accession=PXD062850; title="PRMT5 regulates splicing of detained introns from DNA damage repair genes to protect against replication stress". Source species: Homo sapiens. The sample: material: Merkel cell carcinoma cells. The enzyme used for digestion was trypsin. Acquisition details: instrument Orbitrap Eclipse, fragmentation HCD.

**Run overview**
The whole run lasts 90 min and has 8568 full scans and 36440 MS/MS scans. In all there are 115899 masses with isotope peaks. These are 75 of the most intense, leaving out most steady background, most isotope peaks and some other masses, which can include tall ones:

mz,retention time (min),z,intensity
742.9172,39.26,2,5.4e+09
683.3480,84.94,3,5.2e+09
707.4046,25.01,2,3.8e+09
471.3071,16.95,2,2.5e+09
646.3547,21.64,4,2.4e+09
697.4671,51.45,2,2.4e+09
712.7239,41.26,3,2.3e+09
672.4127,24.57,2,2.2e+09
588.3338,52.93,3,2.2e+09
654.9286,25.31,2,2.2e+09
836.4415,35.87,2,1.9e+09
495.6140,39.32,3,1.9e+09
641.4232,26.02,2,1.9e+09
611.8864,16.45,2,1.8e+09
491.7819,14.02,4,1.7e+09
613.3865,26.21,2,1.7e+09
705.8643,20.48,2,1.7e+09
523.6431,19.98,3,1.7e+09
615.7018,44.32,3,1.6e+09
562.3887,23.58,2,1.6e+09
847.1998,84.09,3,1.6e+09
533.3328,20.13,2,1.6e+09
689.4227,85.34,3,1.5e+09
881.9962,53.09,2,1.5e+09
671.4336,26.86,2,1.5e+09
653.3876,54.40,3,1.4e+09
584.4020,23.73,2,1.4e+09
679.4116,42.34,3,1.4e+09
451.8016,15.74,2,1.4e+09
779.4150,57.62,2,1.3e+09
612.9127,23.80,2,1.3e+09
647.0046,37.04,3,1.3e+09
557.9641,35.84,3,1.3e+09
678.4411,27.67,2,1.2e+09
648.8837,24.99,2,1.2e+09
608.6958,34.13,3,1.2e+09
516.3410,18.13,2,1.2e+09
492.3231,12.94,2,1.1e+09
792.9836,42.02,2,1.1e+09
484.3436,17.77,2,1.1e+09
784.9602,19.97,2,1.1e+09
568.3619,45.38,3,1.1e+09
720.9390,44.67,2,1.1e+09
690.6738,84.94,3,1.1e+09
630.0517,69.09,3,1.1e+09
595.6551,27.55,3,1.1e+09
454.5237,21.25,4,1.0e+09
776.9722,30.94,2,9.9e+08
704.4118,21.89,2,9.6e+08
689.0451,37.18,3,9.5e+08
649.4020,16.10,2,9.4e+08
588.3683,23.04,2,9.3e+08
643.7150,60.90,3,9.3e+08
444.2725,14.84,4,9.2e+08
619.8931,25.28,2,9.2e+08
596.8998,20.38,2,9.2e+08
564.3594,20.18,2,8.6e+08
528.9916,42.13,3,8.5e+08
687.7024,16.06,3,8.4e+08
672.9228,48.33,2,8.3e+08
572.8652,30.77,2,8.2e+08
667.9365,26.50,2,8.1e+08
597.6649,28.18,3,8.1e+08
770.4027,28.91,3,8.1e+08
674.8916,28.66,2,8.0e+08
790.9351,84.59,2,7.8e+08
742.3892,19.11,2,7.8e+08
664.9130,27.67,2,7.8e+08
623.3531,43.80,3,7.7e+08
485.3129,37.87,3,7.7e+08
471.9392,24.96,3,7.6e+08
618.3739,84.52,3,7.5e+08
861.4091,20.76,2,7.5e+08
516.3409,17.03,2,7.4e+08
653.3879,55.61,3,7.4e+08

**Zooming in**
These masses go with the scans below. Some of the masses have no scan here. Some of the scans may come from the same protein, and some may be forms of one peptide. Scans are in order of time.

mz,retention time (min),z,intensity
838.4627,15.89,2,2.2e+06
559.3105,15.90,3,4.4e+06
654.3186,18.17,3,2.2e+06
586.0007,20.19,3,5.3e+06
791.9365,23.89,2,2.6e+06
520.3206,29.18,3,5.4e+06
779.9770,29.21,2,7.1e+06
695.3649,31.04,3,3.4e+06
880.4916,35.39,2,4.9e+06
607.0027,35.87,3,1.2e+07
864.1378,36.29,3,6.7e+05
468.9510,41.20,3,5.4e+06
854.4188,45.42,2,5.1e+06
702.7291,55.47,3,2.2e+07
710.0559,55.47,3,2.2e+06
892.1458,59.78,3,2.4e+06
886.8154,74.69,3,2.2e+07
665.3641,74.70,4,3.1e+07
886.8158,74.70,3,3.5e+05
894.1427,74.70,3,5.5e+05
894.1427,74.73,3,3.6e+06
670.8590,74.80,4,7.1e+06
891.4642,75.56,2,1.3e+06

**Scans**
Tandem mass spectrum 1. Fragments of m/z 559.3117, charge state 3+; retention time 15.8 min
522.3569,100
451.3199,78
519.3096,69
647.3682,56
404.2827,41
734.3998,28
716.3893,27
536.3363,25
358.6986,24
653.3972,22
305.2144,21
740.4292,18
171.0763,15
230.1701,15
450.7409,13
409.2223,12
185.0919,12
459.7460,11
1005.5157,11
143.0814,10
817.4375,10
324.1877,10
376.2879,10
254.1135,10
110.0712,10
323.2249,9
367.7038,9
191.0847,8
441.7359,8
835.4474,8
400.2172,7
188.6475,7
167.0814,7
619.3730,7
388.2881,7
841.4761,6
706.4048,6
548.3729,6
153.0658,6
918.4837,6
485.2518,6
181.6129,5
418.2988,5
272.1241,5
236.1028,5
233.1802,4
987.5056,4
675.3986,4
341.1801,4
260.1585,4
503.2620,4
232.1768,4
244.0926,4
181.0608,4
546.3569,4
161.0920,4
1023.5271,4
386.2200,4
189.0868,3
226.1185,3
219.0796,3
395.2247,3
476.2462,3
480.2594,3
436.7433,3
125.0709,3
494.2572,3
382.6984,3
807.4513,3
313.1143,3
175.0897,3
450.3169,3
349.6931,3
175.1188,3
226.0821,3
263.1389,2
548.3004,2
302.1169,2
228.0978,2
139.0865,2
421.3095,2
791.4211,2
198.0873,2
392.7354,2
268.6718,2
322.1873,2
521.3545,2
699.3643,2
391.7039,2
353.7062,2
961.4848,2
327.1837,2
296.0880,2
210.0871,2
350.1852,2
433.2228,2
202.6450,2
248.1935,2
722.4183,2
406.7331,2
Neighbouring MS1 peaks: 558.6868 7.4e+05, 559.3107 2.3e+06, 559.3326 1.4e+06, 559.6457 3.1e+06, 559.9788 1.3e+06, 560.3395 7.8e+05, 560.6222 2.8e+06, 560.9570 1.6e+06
Proposed sequence: (+304.21)-VDQSTTSMAK(+304.21) - very high, 99%
Peaks accounted for: 522.3569 y2 | 451.3199 y1 | 519.3096 b2 | 647.3682 b3 | 404.2827 b1 | 734.3998 b4 | 716.3893 b4-H2O | 653.3972 y3 | 305.2144 tag ion | 740.4292 y4 | 171.0763 int(ST-H2O) | 1005.5157 b7-H2O | 817.4375 b5-H2O | 376.2879 a1 | 191.0847 int(SM-CO) | 835.4474 b5 | 619.3730 a3 | 841.4761 y5 | 706.4048 a4 | 918.4837 b6-H2O | 244.0926 int(DQ) | 161.0920 int(ST-CO) | 1023.5271 b7 | 189.0868 int(ST) | 219.0796 int(SM) | 807.4513 a5 | 722.4183 y4-H2O

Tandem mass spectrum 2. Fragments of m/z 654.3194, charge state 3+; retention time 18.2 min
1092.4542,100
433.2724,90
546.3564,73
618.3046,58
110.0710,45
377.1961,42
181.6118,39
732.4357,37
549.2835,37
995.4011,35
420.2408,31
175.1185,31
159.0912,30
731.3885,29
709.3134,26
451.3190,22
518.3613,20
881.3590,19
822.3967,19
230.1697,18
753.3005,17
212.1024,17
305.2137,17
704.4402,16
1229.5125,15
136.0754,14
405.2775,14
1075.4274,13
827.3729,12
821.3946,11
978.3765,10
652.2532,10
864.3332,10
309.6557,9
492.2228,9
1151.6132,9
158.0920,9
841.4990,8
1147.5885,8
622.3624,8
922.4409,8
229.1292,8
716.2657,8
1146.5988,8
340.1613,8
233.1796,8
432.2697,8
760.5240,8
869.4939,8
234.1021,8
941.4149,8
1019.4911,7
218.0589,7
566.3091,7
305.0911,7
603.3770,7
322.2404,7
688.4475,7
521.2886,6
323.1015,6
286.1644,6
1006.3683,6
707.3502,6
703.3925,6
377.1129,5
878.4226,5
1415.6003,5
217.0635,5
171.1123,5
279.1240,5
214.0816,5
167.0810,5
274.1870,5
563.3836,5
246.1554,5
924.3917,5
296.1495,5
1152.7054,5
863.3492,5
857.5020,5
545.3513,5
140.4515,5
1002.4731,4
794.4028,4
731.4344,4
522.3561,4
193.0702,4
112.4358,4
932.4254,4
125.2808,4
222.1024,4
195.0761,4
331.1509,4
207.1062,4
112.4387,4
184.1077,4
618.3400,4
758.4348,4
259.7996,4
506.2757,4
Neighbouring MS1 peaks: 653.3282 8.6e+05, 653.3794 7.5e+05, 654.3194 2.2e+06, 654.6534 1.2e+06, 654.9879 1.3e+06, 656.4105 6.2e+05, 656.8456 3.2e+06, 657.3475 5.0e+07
Proposed sequence: (+304.21)-QIWHPNQTC(+57.02)DMAR - very high, 99%
Peaks accounted for: 1092.4542 y9 | 433.2724 b1 | 546.3564 b2 | 110.0710 imm H | 377.1961 y3 | 732.4357 b3 | 995.4011 y8 | 175.1185 y1 | 159.0912 imm W | 518.3613 a2 | 881.3590 y7 | 753.3005 y6 | 212.1024 int(PN) | 305.2137 tag ion | 704.4402 a3 | 1229.5125 y10 | 405.2775 a1 | 1075.4274 y9-NH3 | 978.3765 y8-NH3 | 652.2532 y5 | 864.3332 y7-NH3 | 492.2228 y4 | 158.0920 y1-NH3 | 841.4990 a4 | 229.1292 y2-NH3 | 716.2657 int(PNQTC(+57.02)D) | 340.1613 int(PNQ) | 869.4939 b4 | 377.1129 int(TC(+57.02)D) | 1415.6003 y11 | 246.1554 y2 | 863.3492 y7-H2O | 184.1077 int(PN-CO)

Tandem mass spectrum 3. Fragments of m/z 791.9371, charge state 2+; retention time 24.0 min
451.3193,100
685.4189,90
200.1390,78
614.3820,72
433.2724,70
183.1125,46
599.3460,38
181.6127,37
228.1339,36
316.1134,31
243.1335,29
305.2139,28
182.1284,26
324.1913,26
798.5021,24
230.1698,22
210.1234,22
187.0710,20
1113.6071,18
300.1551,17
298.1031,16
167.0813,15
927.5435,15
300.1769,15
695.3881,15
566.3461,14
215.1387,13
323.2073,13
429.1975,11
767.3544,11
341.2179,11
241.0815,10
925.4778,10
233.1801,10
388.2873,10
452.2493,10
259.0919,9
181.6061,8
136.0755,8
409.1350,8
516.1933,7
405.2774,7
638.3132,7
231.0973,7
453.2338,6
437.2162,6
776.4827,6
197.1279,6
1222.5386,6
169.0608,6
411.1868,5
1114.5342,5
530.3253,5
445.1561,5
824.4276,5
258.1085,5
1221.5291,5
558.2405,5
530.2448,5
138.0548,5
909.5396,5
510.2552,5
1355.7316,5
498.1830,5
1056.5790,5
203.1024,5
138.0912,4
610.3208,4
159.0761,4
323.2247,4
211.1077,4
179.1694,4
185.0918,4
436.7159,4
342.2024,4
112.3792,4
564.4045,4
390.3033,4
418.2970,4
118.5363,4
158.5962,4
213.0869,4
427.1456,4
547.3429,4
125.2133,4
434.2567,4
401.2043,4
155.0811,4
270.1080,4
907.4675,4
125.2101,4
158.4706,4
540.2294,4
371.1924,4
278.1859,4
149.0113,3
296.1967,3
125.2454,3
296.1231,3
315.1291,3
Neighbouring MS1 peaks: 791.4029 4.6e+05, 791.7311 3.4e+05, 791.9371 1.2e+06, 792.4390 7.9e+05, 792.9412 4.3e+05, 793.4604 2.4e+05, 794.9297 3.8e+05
Proposed sequence: QVLEGEEIAYK(+304.21) - very high, 99%
Peaks accounted for: 451.3193 y1 | 685.4189 y3 | 200.1390 a2 | 614.3820 y2 | 228.1339 b2 | 316.1134 int(EGE) | 243.1335 int(LE) | 305.2139 tag ion | 324.1913 b3-NH3 | 798.5021 y4 | 210.1234 b2-H2O | 187.0710 int(EG) | 1113.6071 y7 | 300.1551 int(LEG) | 298.1031 int(EGE-H2O) | 927.5435 y5 | 215.1387 int(LE-CO) | 323.2073 b3-H2O | 429.1975 int(LEGE) | 767.3544 b7-H2O | 341.2179 b3 | 241.0815 int(EE-H2O) | 452.2493 b4-H2O | 259.0919 int(EE) | 136.0755 imm Y | 638.3132 b6-H2O | 231.0973 int(EE-CO) | 453.2338 b4-NH3 | 169.0608 int(EG-H2O) | 1114.5342 b10-H2O | 445.1561 int(EGEE) | 909.5396 y5-H2O | 510.2552 b5-NH3 | 1355.7316 y9 | 1056.5790 y6 | 159.0761 int(EG-CO) | 211.1077 b2-NH3 | 342.2024 int(VLE)

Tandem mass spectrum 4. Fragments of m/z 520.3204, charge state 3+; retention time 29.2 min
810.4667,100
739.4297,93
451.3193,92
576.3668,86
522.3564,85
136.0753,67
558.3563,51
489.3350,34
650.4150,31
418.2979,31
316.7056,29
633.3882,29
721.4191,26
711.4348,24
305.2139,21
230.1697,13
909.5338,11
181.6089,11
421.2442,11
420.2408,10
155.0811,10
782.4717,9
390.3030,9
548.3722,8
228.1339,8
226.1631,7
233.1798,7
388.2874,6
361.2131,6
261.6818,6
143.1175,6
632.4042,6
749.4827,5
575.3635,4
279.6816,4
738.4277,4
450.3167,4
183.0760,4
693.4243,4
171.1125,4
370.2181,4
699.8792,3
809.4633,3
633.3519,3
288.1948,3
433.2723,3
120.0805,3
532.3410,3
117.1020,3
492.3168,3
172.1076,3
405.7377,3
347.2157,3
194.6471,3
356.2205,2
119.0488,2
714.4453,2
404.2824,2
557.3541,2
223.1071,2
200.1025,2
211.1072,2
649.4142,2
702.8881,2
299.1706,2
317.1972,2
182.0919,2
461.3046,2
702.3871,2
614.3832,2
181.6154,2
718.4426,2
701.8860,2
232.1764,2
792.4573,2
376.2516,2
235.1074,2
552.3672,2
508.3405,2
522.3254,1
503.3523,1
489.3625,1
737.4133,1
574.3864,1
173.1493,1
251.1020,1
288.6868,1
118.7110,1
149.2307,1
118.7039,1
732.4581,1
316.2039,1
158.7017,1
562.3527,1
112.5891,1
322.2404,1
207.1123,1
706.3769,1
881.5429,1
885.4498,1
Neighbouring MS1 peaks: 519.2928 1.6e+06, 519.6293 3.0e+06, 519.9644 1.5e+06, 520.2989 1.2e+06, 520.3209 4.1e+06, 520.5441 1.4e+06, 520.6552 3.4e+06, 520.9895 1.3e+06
Proposed sequence: (+304.21)-LASYAVQAK(+304.21) - very high, 99%
Peaks accounted for: 810.4667 b5 | 739.4297 b4 | 451.3193 y1 | 576.3668 b3 | 522.3564 y2 | 136.0753 imm Y | 558.3563 b3-H2O | 489.3350 b2 | 650.4150 y3 | 418.2979 b1 | 633.3882 y3-NH3 | 721.4191 b4-H2O | 711.4348 a4 | 305.2139 tag ion | 909.5338 b6 | 782.4717 a5 | 390.3030 a1 | 548.3722 a3 | 228.1339 int(VQ) | 226.1631 y1 2+ | 261.6818 y2 2+ | 143.1175 int(AV-CO) | 632.4042 y3-H2O | 749.4827 y4 | 171.1125 int(AV) | 172.1076 int(QA-CO) | 223.1071 int(SY-CO) | 200.1025 int(QA) | 299.1706 int(AVQ) | 317.1972 y3-NH3 2+ | 792.4573 b5-H2O | 235.1074 int(YA) | 251.1020 int(SY) | 732.4581 y4-NH3 | 207.1123 int(YA-CO) | 881.5429 a6

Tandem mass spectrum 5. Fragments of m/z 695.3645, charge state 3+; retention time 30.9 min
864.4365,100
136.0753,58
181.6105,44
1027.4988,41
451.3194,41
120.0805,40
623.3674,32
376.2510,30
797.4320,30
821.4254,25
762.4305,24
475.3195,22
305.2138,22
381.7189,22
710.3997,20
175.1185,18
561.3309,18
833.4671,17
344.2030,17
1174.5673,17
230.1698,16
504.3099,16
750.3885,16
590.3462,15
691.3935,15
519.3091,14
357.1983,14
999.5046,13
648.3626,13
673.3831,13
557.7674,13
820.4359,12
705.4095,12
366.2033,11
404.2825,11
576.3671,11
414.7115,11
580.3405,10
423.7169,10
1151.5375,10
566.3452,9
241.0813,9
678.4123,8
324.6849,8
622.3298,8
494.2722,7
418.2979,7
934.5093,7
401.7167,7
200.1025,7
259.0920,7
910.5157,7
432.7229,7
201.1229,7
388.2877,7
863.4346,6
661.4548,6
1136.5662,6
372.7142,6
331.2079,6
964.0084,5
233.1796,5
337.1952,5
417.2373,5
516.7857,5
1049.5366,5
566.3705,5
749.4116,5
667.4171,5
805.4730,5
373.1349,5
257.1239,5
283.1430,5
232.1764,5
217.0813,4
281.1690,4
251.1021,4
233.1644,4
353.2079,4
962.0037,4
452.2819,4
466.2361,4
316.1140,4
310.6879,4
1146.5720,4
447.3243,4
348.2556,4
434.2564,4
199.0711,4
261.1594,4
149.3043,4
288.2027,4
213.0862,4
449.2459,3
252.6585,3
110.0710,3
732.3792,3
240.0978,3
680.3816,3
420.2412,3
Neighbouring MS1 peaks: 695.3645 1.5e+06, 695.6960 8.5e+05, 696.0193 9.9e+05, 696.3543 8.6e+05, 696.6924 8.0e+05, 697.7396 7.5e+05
Proposed sequence: (+304.21)-AQGSTDYFLSSGDK(+304.21) - very high, 99%
Peaks accounted for: 864.4365 b6 | 136.0753 imm Y | 1027.4988 b7 | 451.3194 y1 | 120.0805 imm F | 623.3674 y3 | 376.2510 b1 | 797.4320 y5 | 305.2138 tag ion | 710.3997 y4 | 561.3309 b3 | 1174.5673 b8 | 504.3099 b2 | 999.5046 a7 | 648.3626 b4 | 566.3452 y2 | 910.5157 y6 | 201.1229 int(LS) | 749.4116 b5 | 217.0813 int(TD) | 233.1644 int(FL-CO) | 1146.5720 a8 | 348.2556 a1 | 199.0711 int(TD-H2O) | 261.1594 int(FL) | 732.3792 b5-NH3

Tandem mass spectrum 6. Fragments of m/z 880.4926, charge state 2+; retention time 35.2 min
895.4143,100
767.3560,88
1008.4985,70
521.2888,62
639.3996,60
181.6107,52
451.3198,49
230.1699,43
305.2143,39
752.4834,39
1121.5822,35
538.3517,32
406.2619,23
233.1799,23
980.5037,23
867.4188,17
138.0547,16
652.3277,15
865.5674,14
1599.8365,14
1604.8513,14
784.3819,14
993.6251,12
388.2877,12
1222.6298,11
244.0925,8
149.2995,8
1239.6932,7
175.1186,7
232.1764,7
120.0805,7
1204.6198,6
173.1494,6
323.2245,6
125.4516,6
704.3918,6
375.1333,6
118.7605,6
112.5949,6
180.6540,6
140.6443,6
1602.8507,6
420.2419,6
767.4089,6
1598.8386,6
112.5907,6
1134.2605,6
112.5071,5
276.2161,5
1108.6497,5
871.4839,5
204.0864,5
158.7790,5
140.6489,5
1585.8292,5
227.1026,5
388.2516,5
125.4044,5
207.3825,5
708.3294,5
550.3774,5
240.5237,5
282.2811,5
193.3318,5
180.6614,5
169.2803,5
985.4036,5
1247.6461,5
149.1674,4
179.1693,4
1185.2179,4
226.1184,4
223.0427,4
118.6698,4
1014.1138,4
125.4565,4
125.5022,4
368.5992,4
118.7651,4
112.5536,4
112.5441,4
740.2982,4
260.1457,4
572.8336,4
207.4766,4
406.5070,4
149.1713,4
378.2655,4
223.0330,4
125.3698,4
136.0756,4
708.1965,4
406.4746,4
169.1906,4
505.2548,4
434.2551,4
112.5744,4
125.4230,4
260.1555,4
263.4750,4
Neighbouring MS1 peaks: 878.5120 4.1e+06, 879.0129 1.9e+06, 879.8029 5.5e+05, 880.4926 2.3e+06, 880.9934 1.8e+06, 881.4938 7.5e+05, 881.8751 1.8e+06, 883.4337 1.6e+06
Proposed sequence: (+304.21)-TDMDQIITSK(+304.21) - very high, 99%
Peaks accounted for: 895.4143 b5 | 767.3560 b4 | 1008.4985 b6 | 521.2888 b2 | 639.3996 y3 | 451.3198 y1 | 305.2143 tag ion | 752.4834 y4 | 1121.5822 b7 | 538.3517 y2 | 406.2619 b1 | 980.5037 a6 | 867.4188 a5 | 652.3277 b3 | 865.5674 y5 | 993.6251 y6 | 1222.6298 b8 | 244.0925 int(DQ) | 1239.6932 y8 | 1204.6198 b8-H2O | 375.1333 int(MDQ) | 1108.6497 y7 | 871.4839 precursor-H2O 2+ | 378.2655 a1

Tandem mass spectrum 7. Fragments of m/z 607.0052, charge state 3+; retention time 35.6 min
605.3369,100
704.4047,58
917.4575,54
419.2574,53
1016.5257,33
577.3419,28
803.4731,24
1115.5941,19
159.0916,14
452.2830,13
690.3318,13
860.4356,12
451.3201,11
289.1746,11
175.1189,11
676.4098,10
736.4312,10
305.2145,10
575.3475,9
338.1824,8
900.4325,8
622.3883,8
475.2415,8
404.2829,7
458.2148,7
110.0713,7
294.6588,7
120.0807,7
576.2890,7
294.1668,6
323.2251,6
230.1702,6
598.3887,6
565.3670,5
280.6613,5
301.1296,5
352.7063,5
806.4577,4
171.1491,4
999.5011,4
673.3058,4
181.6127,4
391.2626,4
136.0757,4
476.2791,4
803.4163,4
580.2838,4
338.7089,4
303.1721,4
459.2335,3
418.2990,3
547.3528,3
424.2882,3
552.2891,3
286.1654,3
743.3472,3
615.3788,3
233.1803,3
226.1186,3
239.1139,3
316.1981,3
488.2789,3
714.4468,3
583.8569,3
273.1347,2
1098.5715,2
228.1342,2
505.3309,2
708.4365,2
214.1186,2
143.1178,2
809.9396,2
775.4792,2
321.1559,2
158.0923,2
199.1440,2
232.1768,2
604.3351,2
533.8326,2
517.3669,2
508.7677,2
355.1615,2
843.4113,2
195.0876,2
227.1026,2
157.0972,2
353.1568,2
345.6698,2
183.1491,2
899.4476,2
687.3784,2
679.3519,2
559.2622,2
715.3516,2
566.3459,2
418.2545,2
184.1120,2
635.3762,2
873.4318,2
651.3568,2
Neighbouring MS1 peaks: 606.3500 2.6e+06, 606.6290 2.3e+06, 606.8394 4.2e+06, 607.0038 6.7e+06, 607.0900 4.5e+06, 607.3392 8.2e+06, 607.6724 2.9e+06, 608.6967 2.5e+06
Proposed sequence: (+304.21)-NWVVVGGLNTHYR - very high, 99%
Peaks accounted for: 605.3369 b2 | 704.4047 b3 | 917.4575 y8 | 419.2574 b1 | 1016.5257 y9 | 577.3419 a2 | 803.4731 b4 | 1115.5941 y10 | 159.0916 imm W | 690.3318 y5 | 860.4356 y7 | 175.1189 y1 | 676.4098 a3 | 305.2145 tag ion | 338.1824 y2 | 900.4325 y8-NH3 | 475.2415 y3 | 458.2148 y3-NH3 | 110.0713 imm H | 576.2890 y4 | 301.1296 int(HY) | 171.1491 int(VV-CO) | 999.5011 y9-NH3 | 673.3058 y5-NH3 | 391.2626 a1 | 136.0757 imm Y | 803.4163 y6 | 459.2335 y8 2+ | 239.1139 int(TH) | 273.1347 int(HY-CO) | 1098.5715 y10-NH3 | 228.1342 int(LN) | 214.1186 int(VGG) | 775.4792 a4 | 321.1559 y2-NH3 | 158.0923 y1-NH3 | 199.1440 int(VV) | 508.7677 y9 2+ | 843.4113 y7-NH3 | 157.0972 int(VG) | 353.1568 int(NTH) | 345.6698 y5 2+ | 899.4476 y8-H2O | 687.3784 b3-NH3 | 559.2622 y4-NH3

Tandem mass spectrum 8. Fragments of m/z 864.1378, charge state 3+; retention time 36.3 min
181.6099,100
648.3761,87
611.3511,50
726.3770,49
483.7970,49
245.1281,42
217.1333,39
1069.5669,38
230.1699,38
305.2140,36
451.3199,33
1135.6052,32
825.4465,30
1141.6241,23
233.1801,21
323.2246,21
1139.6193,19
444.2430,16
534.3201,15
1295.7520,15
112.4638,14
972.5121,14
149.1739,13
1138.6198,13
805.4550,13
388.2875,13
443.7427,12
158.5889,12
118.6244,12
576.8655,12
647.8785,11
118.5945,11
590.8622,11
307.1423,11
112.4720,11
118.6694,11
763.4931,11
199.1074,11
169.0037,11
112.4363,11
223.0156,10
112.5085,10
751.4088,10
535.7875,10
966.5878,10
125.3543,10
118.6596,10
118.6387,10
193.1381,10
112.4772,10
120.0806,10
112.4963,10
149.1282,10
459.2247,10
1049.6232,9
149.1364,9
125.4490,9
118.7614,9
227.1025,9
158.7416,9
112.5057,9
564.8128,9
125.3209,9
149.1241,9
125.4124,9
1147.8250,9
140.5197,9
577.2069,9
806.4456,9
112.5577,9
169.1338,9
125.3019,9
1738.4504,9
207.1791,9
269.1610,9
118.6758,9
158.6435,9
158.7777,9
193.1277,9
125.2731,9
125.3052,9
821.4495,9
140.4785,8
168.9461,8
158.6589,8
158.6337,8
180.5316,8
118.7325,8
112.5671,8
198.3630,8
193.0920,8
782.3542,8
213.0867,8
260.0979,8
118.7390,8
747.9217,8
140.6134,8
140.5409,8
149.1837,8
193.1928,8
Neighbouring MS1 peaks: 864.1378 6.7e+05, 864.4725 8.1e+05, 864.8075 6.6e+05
Proposed sequence: (+304.21)-K(+304.21)NDTLDPEPFVDC(+57.02)K(+304.21) - very high, 99%
Peaks accounted for: 648.3761 b6 2+ | 611.3511 y2 | 726.3770 y3 | 483.7970 b3 2+ | 1069.5669 y6 | 305.2140 tag ion | 451.3199 y1 | 825.4465 y4 | 534.3201 b4 2+ | 1295.7520 b6 | 972.5121 y5 | 590.8622 b5 2+ | 966.5878 b3 | 120.0806 imm F | 459.2247 int(PFVD) | 1049.6232 b4-H2O

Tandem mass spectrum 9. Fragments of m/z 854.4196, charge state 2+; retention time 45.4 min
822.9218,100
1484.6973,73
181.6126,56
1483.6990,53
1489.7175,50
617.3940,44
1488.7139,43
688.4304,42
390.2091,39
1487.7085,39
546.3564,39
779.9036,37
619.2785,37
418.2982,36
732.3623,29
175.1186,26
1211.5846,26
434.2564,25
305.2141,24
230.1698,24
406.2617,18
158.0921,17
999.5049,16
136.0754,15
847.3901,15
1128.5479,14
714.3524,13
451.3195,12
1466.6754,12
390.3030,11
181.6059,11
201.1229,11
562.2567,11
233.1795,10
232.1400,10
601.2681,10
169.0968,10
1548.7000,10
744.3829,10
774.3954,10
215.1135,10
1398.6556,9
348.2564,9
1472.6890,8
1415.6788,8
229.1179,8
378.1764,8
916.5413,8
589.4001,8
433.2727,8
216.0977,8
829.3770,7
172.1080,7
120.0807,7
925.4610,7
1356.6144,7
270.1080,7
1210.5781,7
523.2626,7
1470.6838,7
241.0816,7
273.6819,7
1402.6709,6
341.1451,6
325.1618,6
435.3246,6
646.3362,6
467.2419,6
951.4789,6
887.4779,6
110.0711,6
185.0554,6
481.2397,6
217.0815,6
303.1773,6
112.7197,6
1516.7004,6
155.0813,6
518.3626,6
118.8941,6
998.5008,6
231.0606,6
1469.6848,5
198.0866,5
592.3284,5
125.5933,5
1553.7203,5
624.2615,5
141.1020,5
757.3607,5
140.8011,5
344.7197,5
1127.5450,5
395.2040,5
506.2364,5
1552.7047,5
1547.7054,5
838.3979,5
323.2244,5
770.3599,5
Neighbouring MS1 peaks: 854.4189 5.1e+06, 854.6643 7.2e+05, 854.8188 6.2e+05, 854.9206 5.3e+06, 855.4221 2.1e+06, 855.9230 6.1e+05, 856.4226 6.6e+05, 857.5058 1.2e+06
Proposed sequence: (+304.21)-EM(+15.99)EQLFSQYGR - high, 90%
Peaks accounted for: 175.1186 y1 | 434.2564 b1 | 305.2141 tag ion | 406.2617 a1 | 158.0921 y1-NH3 | 136.0754 imm Y | 232.1400 y2 | 774.3954 b4-CH4SO | 215.1135 y2-NH3 | 378.1764 y3-NH3 | 120.0807 imm F | 1210.5781 y10-CH4SO | 523.2626 y4 | 646.3362 b3-CH4SO | 951.4789 b5 | 887.4779 b5-CH4SO | 1516.7004 b10-NH3 | 998.5008 y8 | 757.3607 y6 | 1127.5450 y9 | 395.2040 y3 | 506.2364 y4-NH3 | 838.3979 b4

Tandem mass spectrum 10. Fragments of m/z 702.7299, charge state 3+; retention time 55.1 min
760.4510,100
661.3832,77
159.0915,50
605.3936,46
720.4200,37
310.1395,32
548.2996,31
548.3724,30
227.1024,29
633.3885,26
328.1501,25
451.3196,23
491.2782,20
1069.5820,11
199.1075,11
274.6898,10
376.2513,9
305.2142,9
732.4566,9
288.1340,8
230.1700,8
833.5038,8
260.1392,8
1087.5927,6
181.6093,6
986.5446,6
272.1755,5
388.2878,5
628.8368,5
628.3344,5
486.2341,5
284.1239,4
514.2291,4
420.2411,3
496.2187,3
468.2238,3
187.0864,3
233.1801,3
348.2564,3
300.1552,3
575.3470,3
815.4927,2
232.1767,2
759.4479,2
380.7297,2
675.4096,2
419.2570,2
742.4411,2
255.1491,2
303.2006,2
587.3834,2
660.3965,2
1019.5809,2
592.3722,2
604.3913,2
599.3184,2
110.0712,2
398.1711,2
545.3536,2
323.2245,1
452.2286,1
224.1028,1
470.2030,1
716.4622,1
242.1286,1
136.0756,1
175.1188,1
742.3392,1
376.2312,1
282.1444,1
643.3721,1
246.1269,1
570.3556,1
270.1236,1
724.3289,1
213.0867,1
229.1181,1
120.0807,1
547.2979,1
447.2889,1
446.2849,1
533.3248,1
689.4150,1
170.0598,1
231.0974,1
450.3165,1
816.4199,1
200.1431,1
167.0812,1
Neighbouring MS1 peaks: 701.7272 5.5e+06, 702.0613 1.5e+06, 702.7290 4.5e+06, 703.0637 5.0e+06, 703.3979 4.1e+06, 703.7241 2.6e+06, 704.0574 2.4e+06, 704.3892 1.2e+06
Proposed sequence: (+304.21)-ADGIVPETWIDGPK(+304.21) - very high, 99%
Peaks accounted for: 760.4510 b5 | 661.3832 b4 | 159.0915 imm W | 605.3936 y3 | 720.4200 y4 | 310.1395 int(PET-H2O) | 548.2996 b3 | 548.3724 y2 | 227.1024 int(PE) | 633.3885 a4 | 328.1501 int(PET) | 451.3196 y1 | 491.2782 b2 | 1069.5820 b8-H2O | 199.1075 int(PE-CO) | 274.6898 y2 2+ | 376.2513 b1 | 305.2142 tag ion | 732.4566 a5 | 288.1340 int(TW) | 833.5038 y5 | 260.1392 int(TW-CO) | 1087.5927 b8 | 986.5446 b7 | 514.2291 int(PETW) | 348.2564 a1 | 815.4927 y5-H2O | 742.4411 b5-H2O | 303.2006 y3 2+ | 587.3834 y3-H2O | 1019.5809 y6 | 742.3392 int(PETWID) | 643.3721 b4-H2O | 270.1236 int(TW-H2O) | 213.0867 int(ET-H2O) | 229.1181 int(ID) | 231.0974 int(ET)

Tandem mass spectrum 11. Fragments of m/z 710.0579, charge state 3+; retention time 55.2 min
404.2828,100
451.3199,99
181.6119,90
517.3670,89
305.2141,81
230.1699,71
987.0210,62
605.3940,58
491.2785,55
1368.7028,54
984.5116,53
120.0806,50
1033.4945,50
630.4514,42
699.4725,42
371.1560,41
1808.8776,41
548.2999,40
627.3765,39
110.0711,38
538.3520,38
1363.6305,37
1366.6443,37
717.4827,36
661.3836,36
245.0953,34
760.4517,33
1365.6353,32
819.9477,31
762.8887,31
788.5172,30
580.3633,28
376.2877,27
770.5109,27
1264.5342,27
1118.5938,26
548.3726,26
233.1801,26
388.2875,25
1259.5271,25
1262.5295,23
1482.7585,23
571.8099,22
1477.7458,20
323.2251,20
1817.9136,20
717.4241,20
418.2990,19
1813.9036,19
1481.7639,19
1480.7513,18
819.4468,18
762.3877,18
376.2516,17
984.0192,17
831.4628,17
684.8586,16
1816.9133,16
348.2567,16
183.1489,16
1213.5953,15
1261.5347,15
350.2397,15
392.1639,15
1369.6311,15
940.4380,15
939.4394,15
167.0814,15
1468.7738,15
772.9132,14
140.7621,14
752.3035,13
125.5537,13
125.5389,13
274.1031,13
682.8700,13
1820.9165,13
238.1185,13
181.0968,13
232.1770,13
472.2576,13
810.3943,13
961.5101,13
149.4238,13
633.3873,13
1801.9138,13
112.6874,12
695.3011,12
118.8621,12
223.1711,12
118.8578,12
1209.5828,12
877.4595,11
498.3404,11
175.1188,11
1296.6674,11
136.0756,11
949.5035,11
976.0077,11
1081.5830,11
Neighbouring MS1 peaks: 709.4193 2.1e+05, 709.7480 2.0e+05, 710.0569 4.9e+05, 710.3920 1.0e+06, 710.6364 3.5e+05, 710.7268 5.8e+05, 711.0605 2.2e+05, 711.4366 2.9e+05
Relative to scan 10, this peptide measures about 21.98 Da heavier. Shared peaks include that scan's b1, b2, b3, b4, b5, y1, y2 and y3.
Proposed sequence: (+304.21)-ADGIVPETWIDGPK(+304.21) with a sodium ion in place of a proton (+21.982 Da); the site is not settled - high, 90%
Peaks accounted for: 451.3199 y1 | 305.2141 tag ion | 605.3940 y3 | 491.2785 b2 | 1368.7028 y9 | 548.2999 b3 | 661.3836 b4 | 760.4517 b5 | 819.9477 y12 2+ M+1 | 548.3726 y2 | 571.8099 y7 2+ | 819.4468 y12 2+ | 376.2516 b1 | 684.8586 y9 2+ | 348.2567 a1 | 633.3873 a4

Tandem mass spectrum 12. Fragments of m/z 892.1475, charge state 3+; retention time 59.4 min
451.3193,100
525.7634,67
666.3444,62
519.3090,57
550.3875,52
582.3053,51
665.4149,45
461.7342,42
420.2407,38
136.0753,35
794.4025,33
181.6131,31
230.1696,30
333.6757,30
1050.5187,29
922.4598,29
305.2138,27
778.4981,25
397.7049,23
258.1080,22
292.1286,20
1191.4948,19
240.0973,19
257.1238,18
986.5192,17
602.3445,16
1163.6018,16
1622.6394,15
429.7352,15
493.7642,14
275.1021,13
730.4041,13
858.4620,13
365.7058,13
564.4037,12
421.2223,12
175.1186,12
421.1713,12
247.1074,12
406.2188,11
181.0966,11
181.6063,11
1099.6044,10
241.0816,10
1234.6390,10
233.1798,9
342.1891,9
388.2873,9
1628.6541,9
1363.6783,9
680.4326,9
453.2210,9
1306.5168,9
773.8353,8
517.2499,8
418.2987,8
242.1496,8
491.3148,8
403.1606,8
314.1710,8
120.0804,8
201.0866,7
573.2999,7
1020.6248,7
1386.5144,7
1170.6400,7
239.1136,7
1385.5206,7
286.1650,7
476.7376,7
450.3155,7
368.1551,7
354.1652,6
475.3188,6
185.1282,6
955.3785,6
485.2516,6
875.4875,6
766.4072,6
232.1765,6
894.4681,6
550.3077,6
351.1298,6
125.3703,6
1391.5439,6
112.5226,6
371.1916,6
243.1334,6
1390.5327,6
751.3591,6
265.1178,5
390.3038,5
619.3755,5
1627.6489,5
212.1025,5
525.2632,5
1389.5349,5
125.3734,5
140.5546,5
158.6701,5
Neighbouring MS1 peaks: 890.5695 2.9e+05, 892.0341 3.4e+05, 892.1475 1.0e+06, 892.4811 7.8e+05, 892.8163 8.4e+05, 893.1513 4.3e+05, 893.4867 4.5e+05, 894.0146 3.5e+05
Proposed sequence: (+304.21)-DVM(+15.99)QQQLAEYQELLDVK(+304.21) - very high, 99%
Peaks accounted for: 451.3193 y1 | 666.3444 b3 | 519.3090 b2 | 550.3875 y2 | 665.4149 y3 | 420.2407 b1 | 136.0753 imm Y | 794.4025 b4 | 1050.5187 b6 | 922.4598 b5 | 305.2138 tag ion | 778.4981 y4 | 986.5192 b6-CH4SO | 602.3445 b3-CH4SO | 1163.6018 b7 | 730.4041 b4-CH4SO | 858.4620 b5-CH4SO | 421.1713 int(EYQ) | 1099.6044 b7-CH4SO | 1234.6390 b8 | 1363.6783 b9 | 491.3148 a2 | 403.1606 int(EYQ-H2O) | 314.1710 int(LAE) | 1020.6248 y6 | 1170.6400 b8-CH4SO | 766.4072 a4 | 894.4681 a5 | 371.1916 int(QEL)

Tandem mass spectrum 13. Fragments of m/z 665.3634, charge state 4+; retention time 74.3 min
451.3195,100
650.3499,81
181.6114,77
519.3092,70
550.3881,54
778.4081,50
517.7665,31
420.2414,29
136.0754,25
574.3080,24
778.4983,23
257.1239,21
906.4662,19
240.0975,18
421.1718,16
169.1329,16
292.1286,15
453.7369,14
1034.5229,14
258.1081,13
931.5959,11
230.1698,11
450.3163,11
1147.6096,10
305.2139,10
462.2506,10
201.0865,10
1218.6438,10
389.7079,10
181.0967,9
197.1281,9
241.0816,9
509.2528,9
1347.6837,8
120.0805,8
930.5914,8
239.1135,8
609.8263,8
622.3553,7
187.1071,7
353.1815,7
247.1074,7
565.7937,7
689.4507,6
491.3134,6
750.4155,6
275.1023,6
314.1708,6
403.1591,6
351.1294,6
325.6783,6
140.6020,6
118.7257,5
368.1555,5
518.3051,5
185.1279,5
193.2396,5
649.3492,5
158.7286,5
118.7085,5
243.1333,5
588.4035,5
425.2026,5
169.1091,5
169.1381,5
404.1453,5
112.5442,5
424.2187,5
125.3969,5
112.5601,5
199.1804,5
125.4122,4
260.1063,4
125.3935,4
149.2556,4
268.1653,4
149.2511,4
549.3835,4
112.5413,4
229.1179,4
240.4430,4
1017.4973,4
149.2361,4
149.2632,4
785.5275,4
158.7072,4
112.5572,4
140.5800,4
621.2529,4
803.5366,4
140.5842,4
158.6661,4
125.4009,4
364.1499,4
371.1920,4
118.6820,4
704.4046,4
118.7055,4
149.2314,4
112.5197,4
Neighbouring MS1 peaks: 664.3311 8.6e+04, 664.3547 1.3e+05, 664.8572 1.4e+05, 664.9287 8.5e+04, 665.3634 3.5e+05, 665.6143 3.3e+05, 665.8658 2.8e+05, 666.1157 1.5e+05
Against scan 12, the neutral mass is about 16.00 Da lighter. The peaks in common include scan 12's b1, b2, y1, y2 and y4. Moved by the same mass: that scan's b3 to 650.3499, b4 to 778.4081, b5 to 906.4662, b6 to 1034.5229, b7 to 1147.6096.
Proposed sequence: (+304.21)-DVMQQQLAEYQELLDVK(+304.21) - very high, 99%
Peaks accounted for: 451.3195 y1 | 650.3499 b3 | 519.3092 b2 | 550.3881 y2 | 778.4081 b4 | 420.2414 b1 | 136.0754 imm Y | 778.4983 y4 | 257.1239 int(QQ) | 906.4662 b5 | 240.0975 int(QE-H2O) | 421.1718 int(EYQ) | 292.1286 int(YQ) | 1034.5229 b6 | 258.1081 int(QE) | 1147.6096 b7 | 305.2139 tag ion | 201.0865 int(AE) | 1218.6438 b8 | 1347.6837 b9 | 622.3553 a3 | 353.1815 int(QEL-H2O) | 491.3134 a2 | 750.4155 a4 | 314.1708 int(LAE) | 403.1591 int(EYQ-H2O) | 185.1279 int(LA) | 243.1333 int(EL) | 260.1063 int(MQ) | 229.1179 int(LD) | 1017.4973 b6-NH3 | 364.1499 int(AEY) | 371.1920 int(QEL)

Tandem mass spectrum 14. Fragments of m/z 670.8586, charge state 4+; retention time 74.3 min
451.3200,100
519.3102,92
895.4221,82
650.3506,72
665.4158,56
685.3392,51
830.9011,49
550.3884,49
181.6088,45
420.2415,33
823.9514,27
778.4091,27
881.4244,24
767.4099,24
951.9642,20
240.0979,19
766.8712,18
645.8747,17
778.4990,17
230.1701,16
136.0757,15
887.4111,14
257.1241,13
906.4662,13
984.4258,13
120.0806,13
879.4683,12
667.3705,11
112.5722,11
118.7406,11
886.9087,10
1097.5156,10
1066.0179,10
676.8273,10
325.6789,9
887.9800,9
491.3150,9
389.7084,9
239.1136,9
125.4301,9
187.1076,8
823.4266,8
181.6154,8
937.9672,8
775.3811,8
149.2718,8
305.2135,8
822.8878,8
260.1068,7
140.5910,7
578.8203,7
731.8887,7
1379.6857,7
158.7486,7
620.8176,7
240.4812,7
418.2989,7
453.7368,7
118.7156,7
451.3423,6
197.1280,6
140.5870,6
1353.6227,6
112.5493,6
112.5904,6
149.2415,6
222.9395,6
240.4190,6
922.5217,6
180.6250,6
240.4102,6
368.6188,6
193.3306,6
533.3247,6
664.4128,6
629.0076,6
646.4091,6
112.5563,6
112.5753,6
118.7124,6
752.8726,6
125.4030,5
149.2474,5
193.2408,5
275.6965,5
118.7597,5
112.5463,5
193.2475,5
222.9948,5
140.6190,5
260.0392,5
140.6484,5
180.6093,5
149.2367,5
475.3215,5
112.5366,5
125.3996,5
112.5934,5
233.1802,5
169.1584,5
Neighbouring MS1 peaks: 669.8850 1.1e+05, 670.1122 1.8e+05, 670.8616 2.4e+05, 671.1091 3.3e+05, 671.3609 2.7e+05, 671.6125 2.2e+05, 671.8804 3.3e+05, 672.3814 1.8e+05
Against scan 13, this peptide measures about 21.98 Da heavier. The peaks in common include scan 13's b1, b2, b3, b4, b5, y1, y2 and y4.
Proposed sequence: (+304.21)-DVMQQQLAEYQELLDVK(+304.21) with a sodium ion in place of a proton (+21.982 Da); the site is not settled - high, 90%
Peaks accounted for: 451.3200 y1 | 519.3102 b2 | 650.3506 b3 | 665.4158 y3 | 550.3884 y2 | 420.2415 b1 | 823.9514 y11 2+ | 778.4091 b4 | 767.4099 y10 2+ | 778.4990 y4 | 136.0757 imm Y | 906.4662 b5 | 879.4683 y12-NH3 2+ | 887.9800 y12 2+ | 491.3150 a2 | 305.2135 tag ion | 731.8887 y9 2+ | 275.6965 y2 2+

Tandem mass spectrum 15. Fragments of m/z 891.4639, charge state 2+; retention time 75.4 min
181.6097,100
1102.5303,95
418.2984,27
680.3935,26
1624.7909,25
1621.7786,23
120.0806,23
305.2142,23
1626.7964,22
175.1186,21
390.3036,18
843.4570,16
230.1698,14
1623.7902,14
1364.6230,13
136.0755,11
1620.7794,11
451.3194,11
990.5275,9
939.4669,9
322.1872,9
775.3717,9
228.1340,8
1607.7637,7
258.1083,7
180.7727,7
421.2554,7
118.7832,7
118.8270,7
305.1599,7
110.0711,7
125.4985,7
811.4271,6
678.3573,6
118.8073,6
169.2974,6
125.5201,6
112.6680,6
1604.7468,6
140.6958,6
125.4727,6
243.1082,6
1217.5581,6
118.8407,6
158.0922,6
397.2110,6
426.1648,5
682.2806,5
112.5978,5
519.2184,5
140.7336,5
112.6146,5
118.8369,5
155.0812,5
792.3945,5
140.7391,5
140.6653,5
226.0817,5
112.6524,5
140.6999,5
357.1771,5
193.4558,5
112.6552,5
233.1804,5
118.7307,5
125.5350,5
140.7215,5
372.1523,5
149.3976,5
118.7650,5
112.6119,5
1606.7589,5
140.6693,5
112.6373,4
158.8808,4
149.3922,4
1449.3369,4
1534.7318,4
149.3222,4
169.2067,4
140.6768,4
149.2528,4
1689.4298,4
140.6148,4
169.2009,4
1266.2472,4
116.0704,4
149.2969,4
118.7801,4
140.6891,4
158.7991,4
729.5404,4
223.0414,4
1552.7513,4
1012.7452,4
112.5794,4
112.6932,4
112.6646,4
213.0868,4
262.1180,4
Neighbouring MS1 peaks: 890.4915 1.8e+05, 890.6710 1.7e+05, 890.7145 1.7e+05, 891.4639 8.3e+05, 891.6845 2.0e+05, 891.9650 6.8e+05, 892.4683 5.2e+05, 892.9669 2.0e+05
Proposed sequence: (+304.21)-LFDYFNQEVFR - very high, 99%
Peaks accounted for: 1102.5303 y8 | 418.2984 b1 | 680.3935 b3 | 120.0806 imm F | 305.2142 tag ion | 175.1186 y1 | 390.3036 a1 | 843.4570 b4 | 1364.6230 y10 | 136.0755 imm Y | 990.5275 b5 | 939.4669 y7 | 322.1872 y2 | 775.3717 y6-NH3 | 421.2554 y3 | 305.1599 y2-NH3 | 678.3573 y5 | 1217.5581 y9 | 158.0922 y1-NH3 | 426.1648 int(FDY) | 519.2184 int(FNQE) | 792.3945 y6 | 357.1771 int(QEV) | 372.1523 int(NQE)

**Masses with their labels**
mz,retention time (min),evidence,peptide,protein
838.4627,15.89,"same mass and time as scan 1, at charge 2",(+304.21)-VDQSTTSMAK(+304.21),IKBIP
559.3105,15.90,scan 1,(+304.21)-VDQSTTSMAK(+304.21),IKBIP
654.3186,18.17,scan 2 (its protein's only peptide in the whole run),(+304.21)-QIWHPNQTC(+57.02)DMAR,RNF19B (rests on one peptide)
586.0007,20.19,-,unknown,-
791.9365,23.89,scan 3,QVLEGEEIAYK(+304.21),LMNB2
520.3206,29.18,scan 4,(+304.21)-LASYAVQAK(+304.21),RDX (or a close relative)
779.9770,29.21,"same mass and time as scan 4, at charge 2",(+304.21)-LASYAVQAK(+304.21),RDX (or a close relative)
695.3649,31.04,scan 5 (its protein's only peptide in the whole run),(+304.21)-AQGSTDYFLSSGDK(+304.21),PHYHD1 (rests on one peptide)
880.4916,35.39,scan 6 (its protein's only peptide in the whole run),(+304.21)-TDMDQIITSK(+304.21),NIBAN2 (rests on one peptide)
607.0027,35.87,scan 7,(+304.21)-NWVVVGGLNTHYR,MRPL24
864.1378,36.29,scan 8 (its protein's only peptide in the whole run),(+304.21)-K(+304.21)NDTLDPEPFVDC(+57.02)K(+304.21),CREBBP (rests on one peptide)
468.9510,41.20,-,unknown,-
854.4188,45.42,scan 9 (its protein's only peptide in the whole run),(+304.21)-EM(+15.99)EQLFSQYGR,ELAVL3 (rests on one peptide)
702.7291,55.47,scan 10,(+304.21)-ADGIVPETWIDGPK(+304.21),MRPL24
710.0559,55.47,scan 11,"(+304.21)-ADGIVPETWIDGPK(+304.21), carrying a sodium ion in place of a proton (+21.982 Da) at an undetermined site",MRPL24
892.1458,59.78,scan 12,(+304.21)-DVM(+15.99)QQQLAEYQELLDVK(+304.21),LMNB2
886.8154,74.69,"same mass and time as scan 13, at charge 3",(+304.21)-DVMQQQLAEYQELLDVK(+304.21),LMNB2
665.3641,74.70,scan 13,(+304.21)-DVMQQQLAEYQELLDVK(+304.21),LMNB2
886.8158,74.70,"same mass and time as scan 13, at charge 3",(+304.21)-DVMQQQLAEYQELLDVK(+304.21),LMNB2
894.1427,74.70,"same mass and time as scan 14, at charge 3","(+304.21)-DVMQQQLAEYQELLDVK(+304.21) and a sodium ion in place of a proton (+21.982 Da), position not fixed by the fragments",LMNB2
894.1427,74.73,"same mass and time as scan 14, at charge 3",(+304.21)-DVMQQQLAEYQELLDVK(+304.21) with a sodium ion in place of a proton (+21.982 Da); the site is not settled,LMNB2
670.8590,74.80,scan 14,(+304.21)-DVMQQQLAEYQELLDVK(+304.21) with a sodium ion in place of a proton (+21.982 Da); the site is not settled,LMNB2
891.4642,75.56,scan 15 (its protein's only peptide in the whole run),(+304.21)-LFDYFNQEVFR,INPP5A (rests on one peptide)

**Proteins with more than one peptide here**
- Scans 3, 12, 13 and 14: 2 peptides of Lamin-B2 (LMNB2, Q03252). These scans cover residues 365-381 and 506-516 of its 620 residues.
- Scans 7, 10 and 11: 2 peptides of Large ribosomal subunit protein uL24m (MRPL24, Q96A35). These scans cover residues 84-96 and 162-175 of its 216 residues.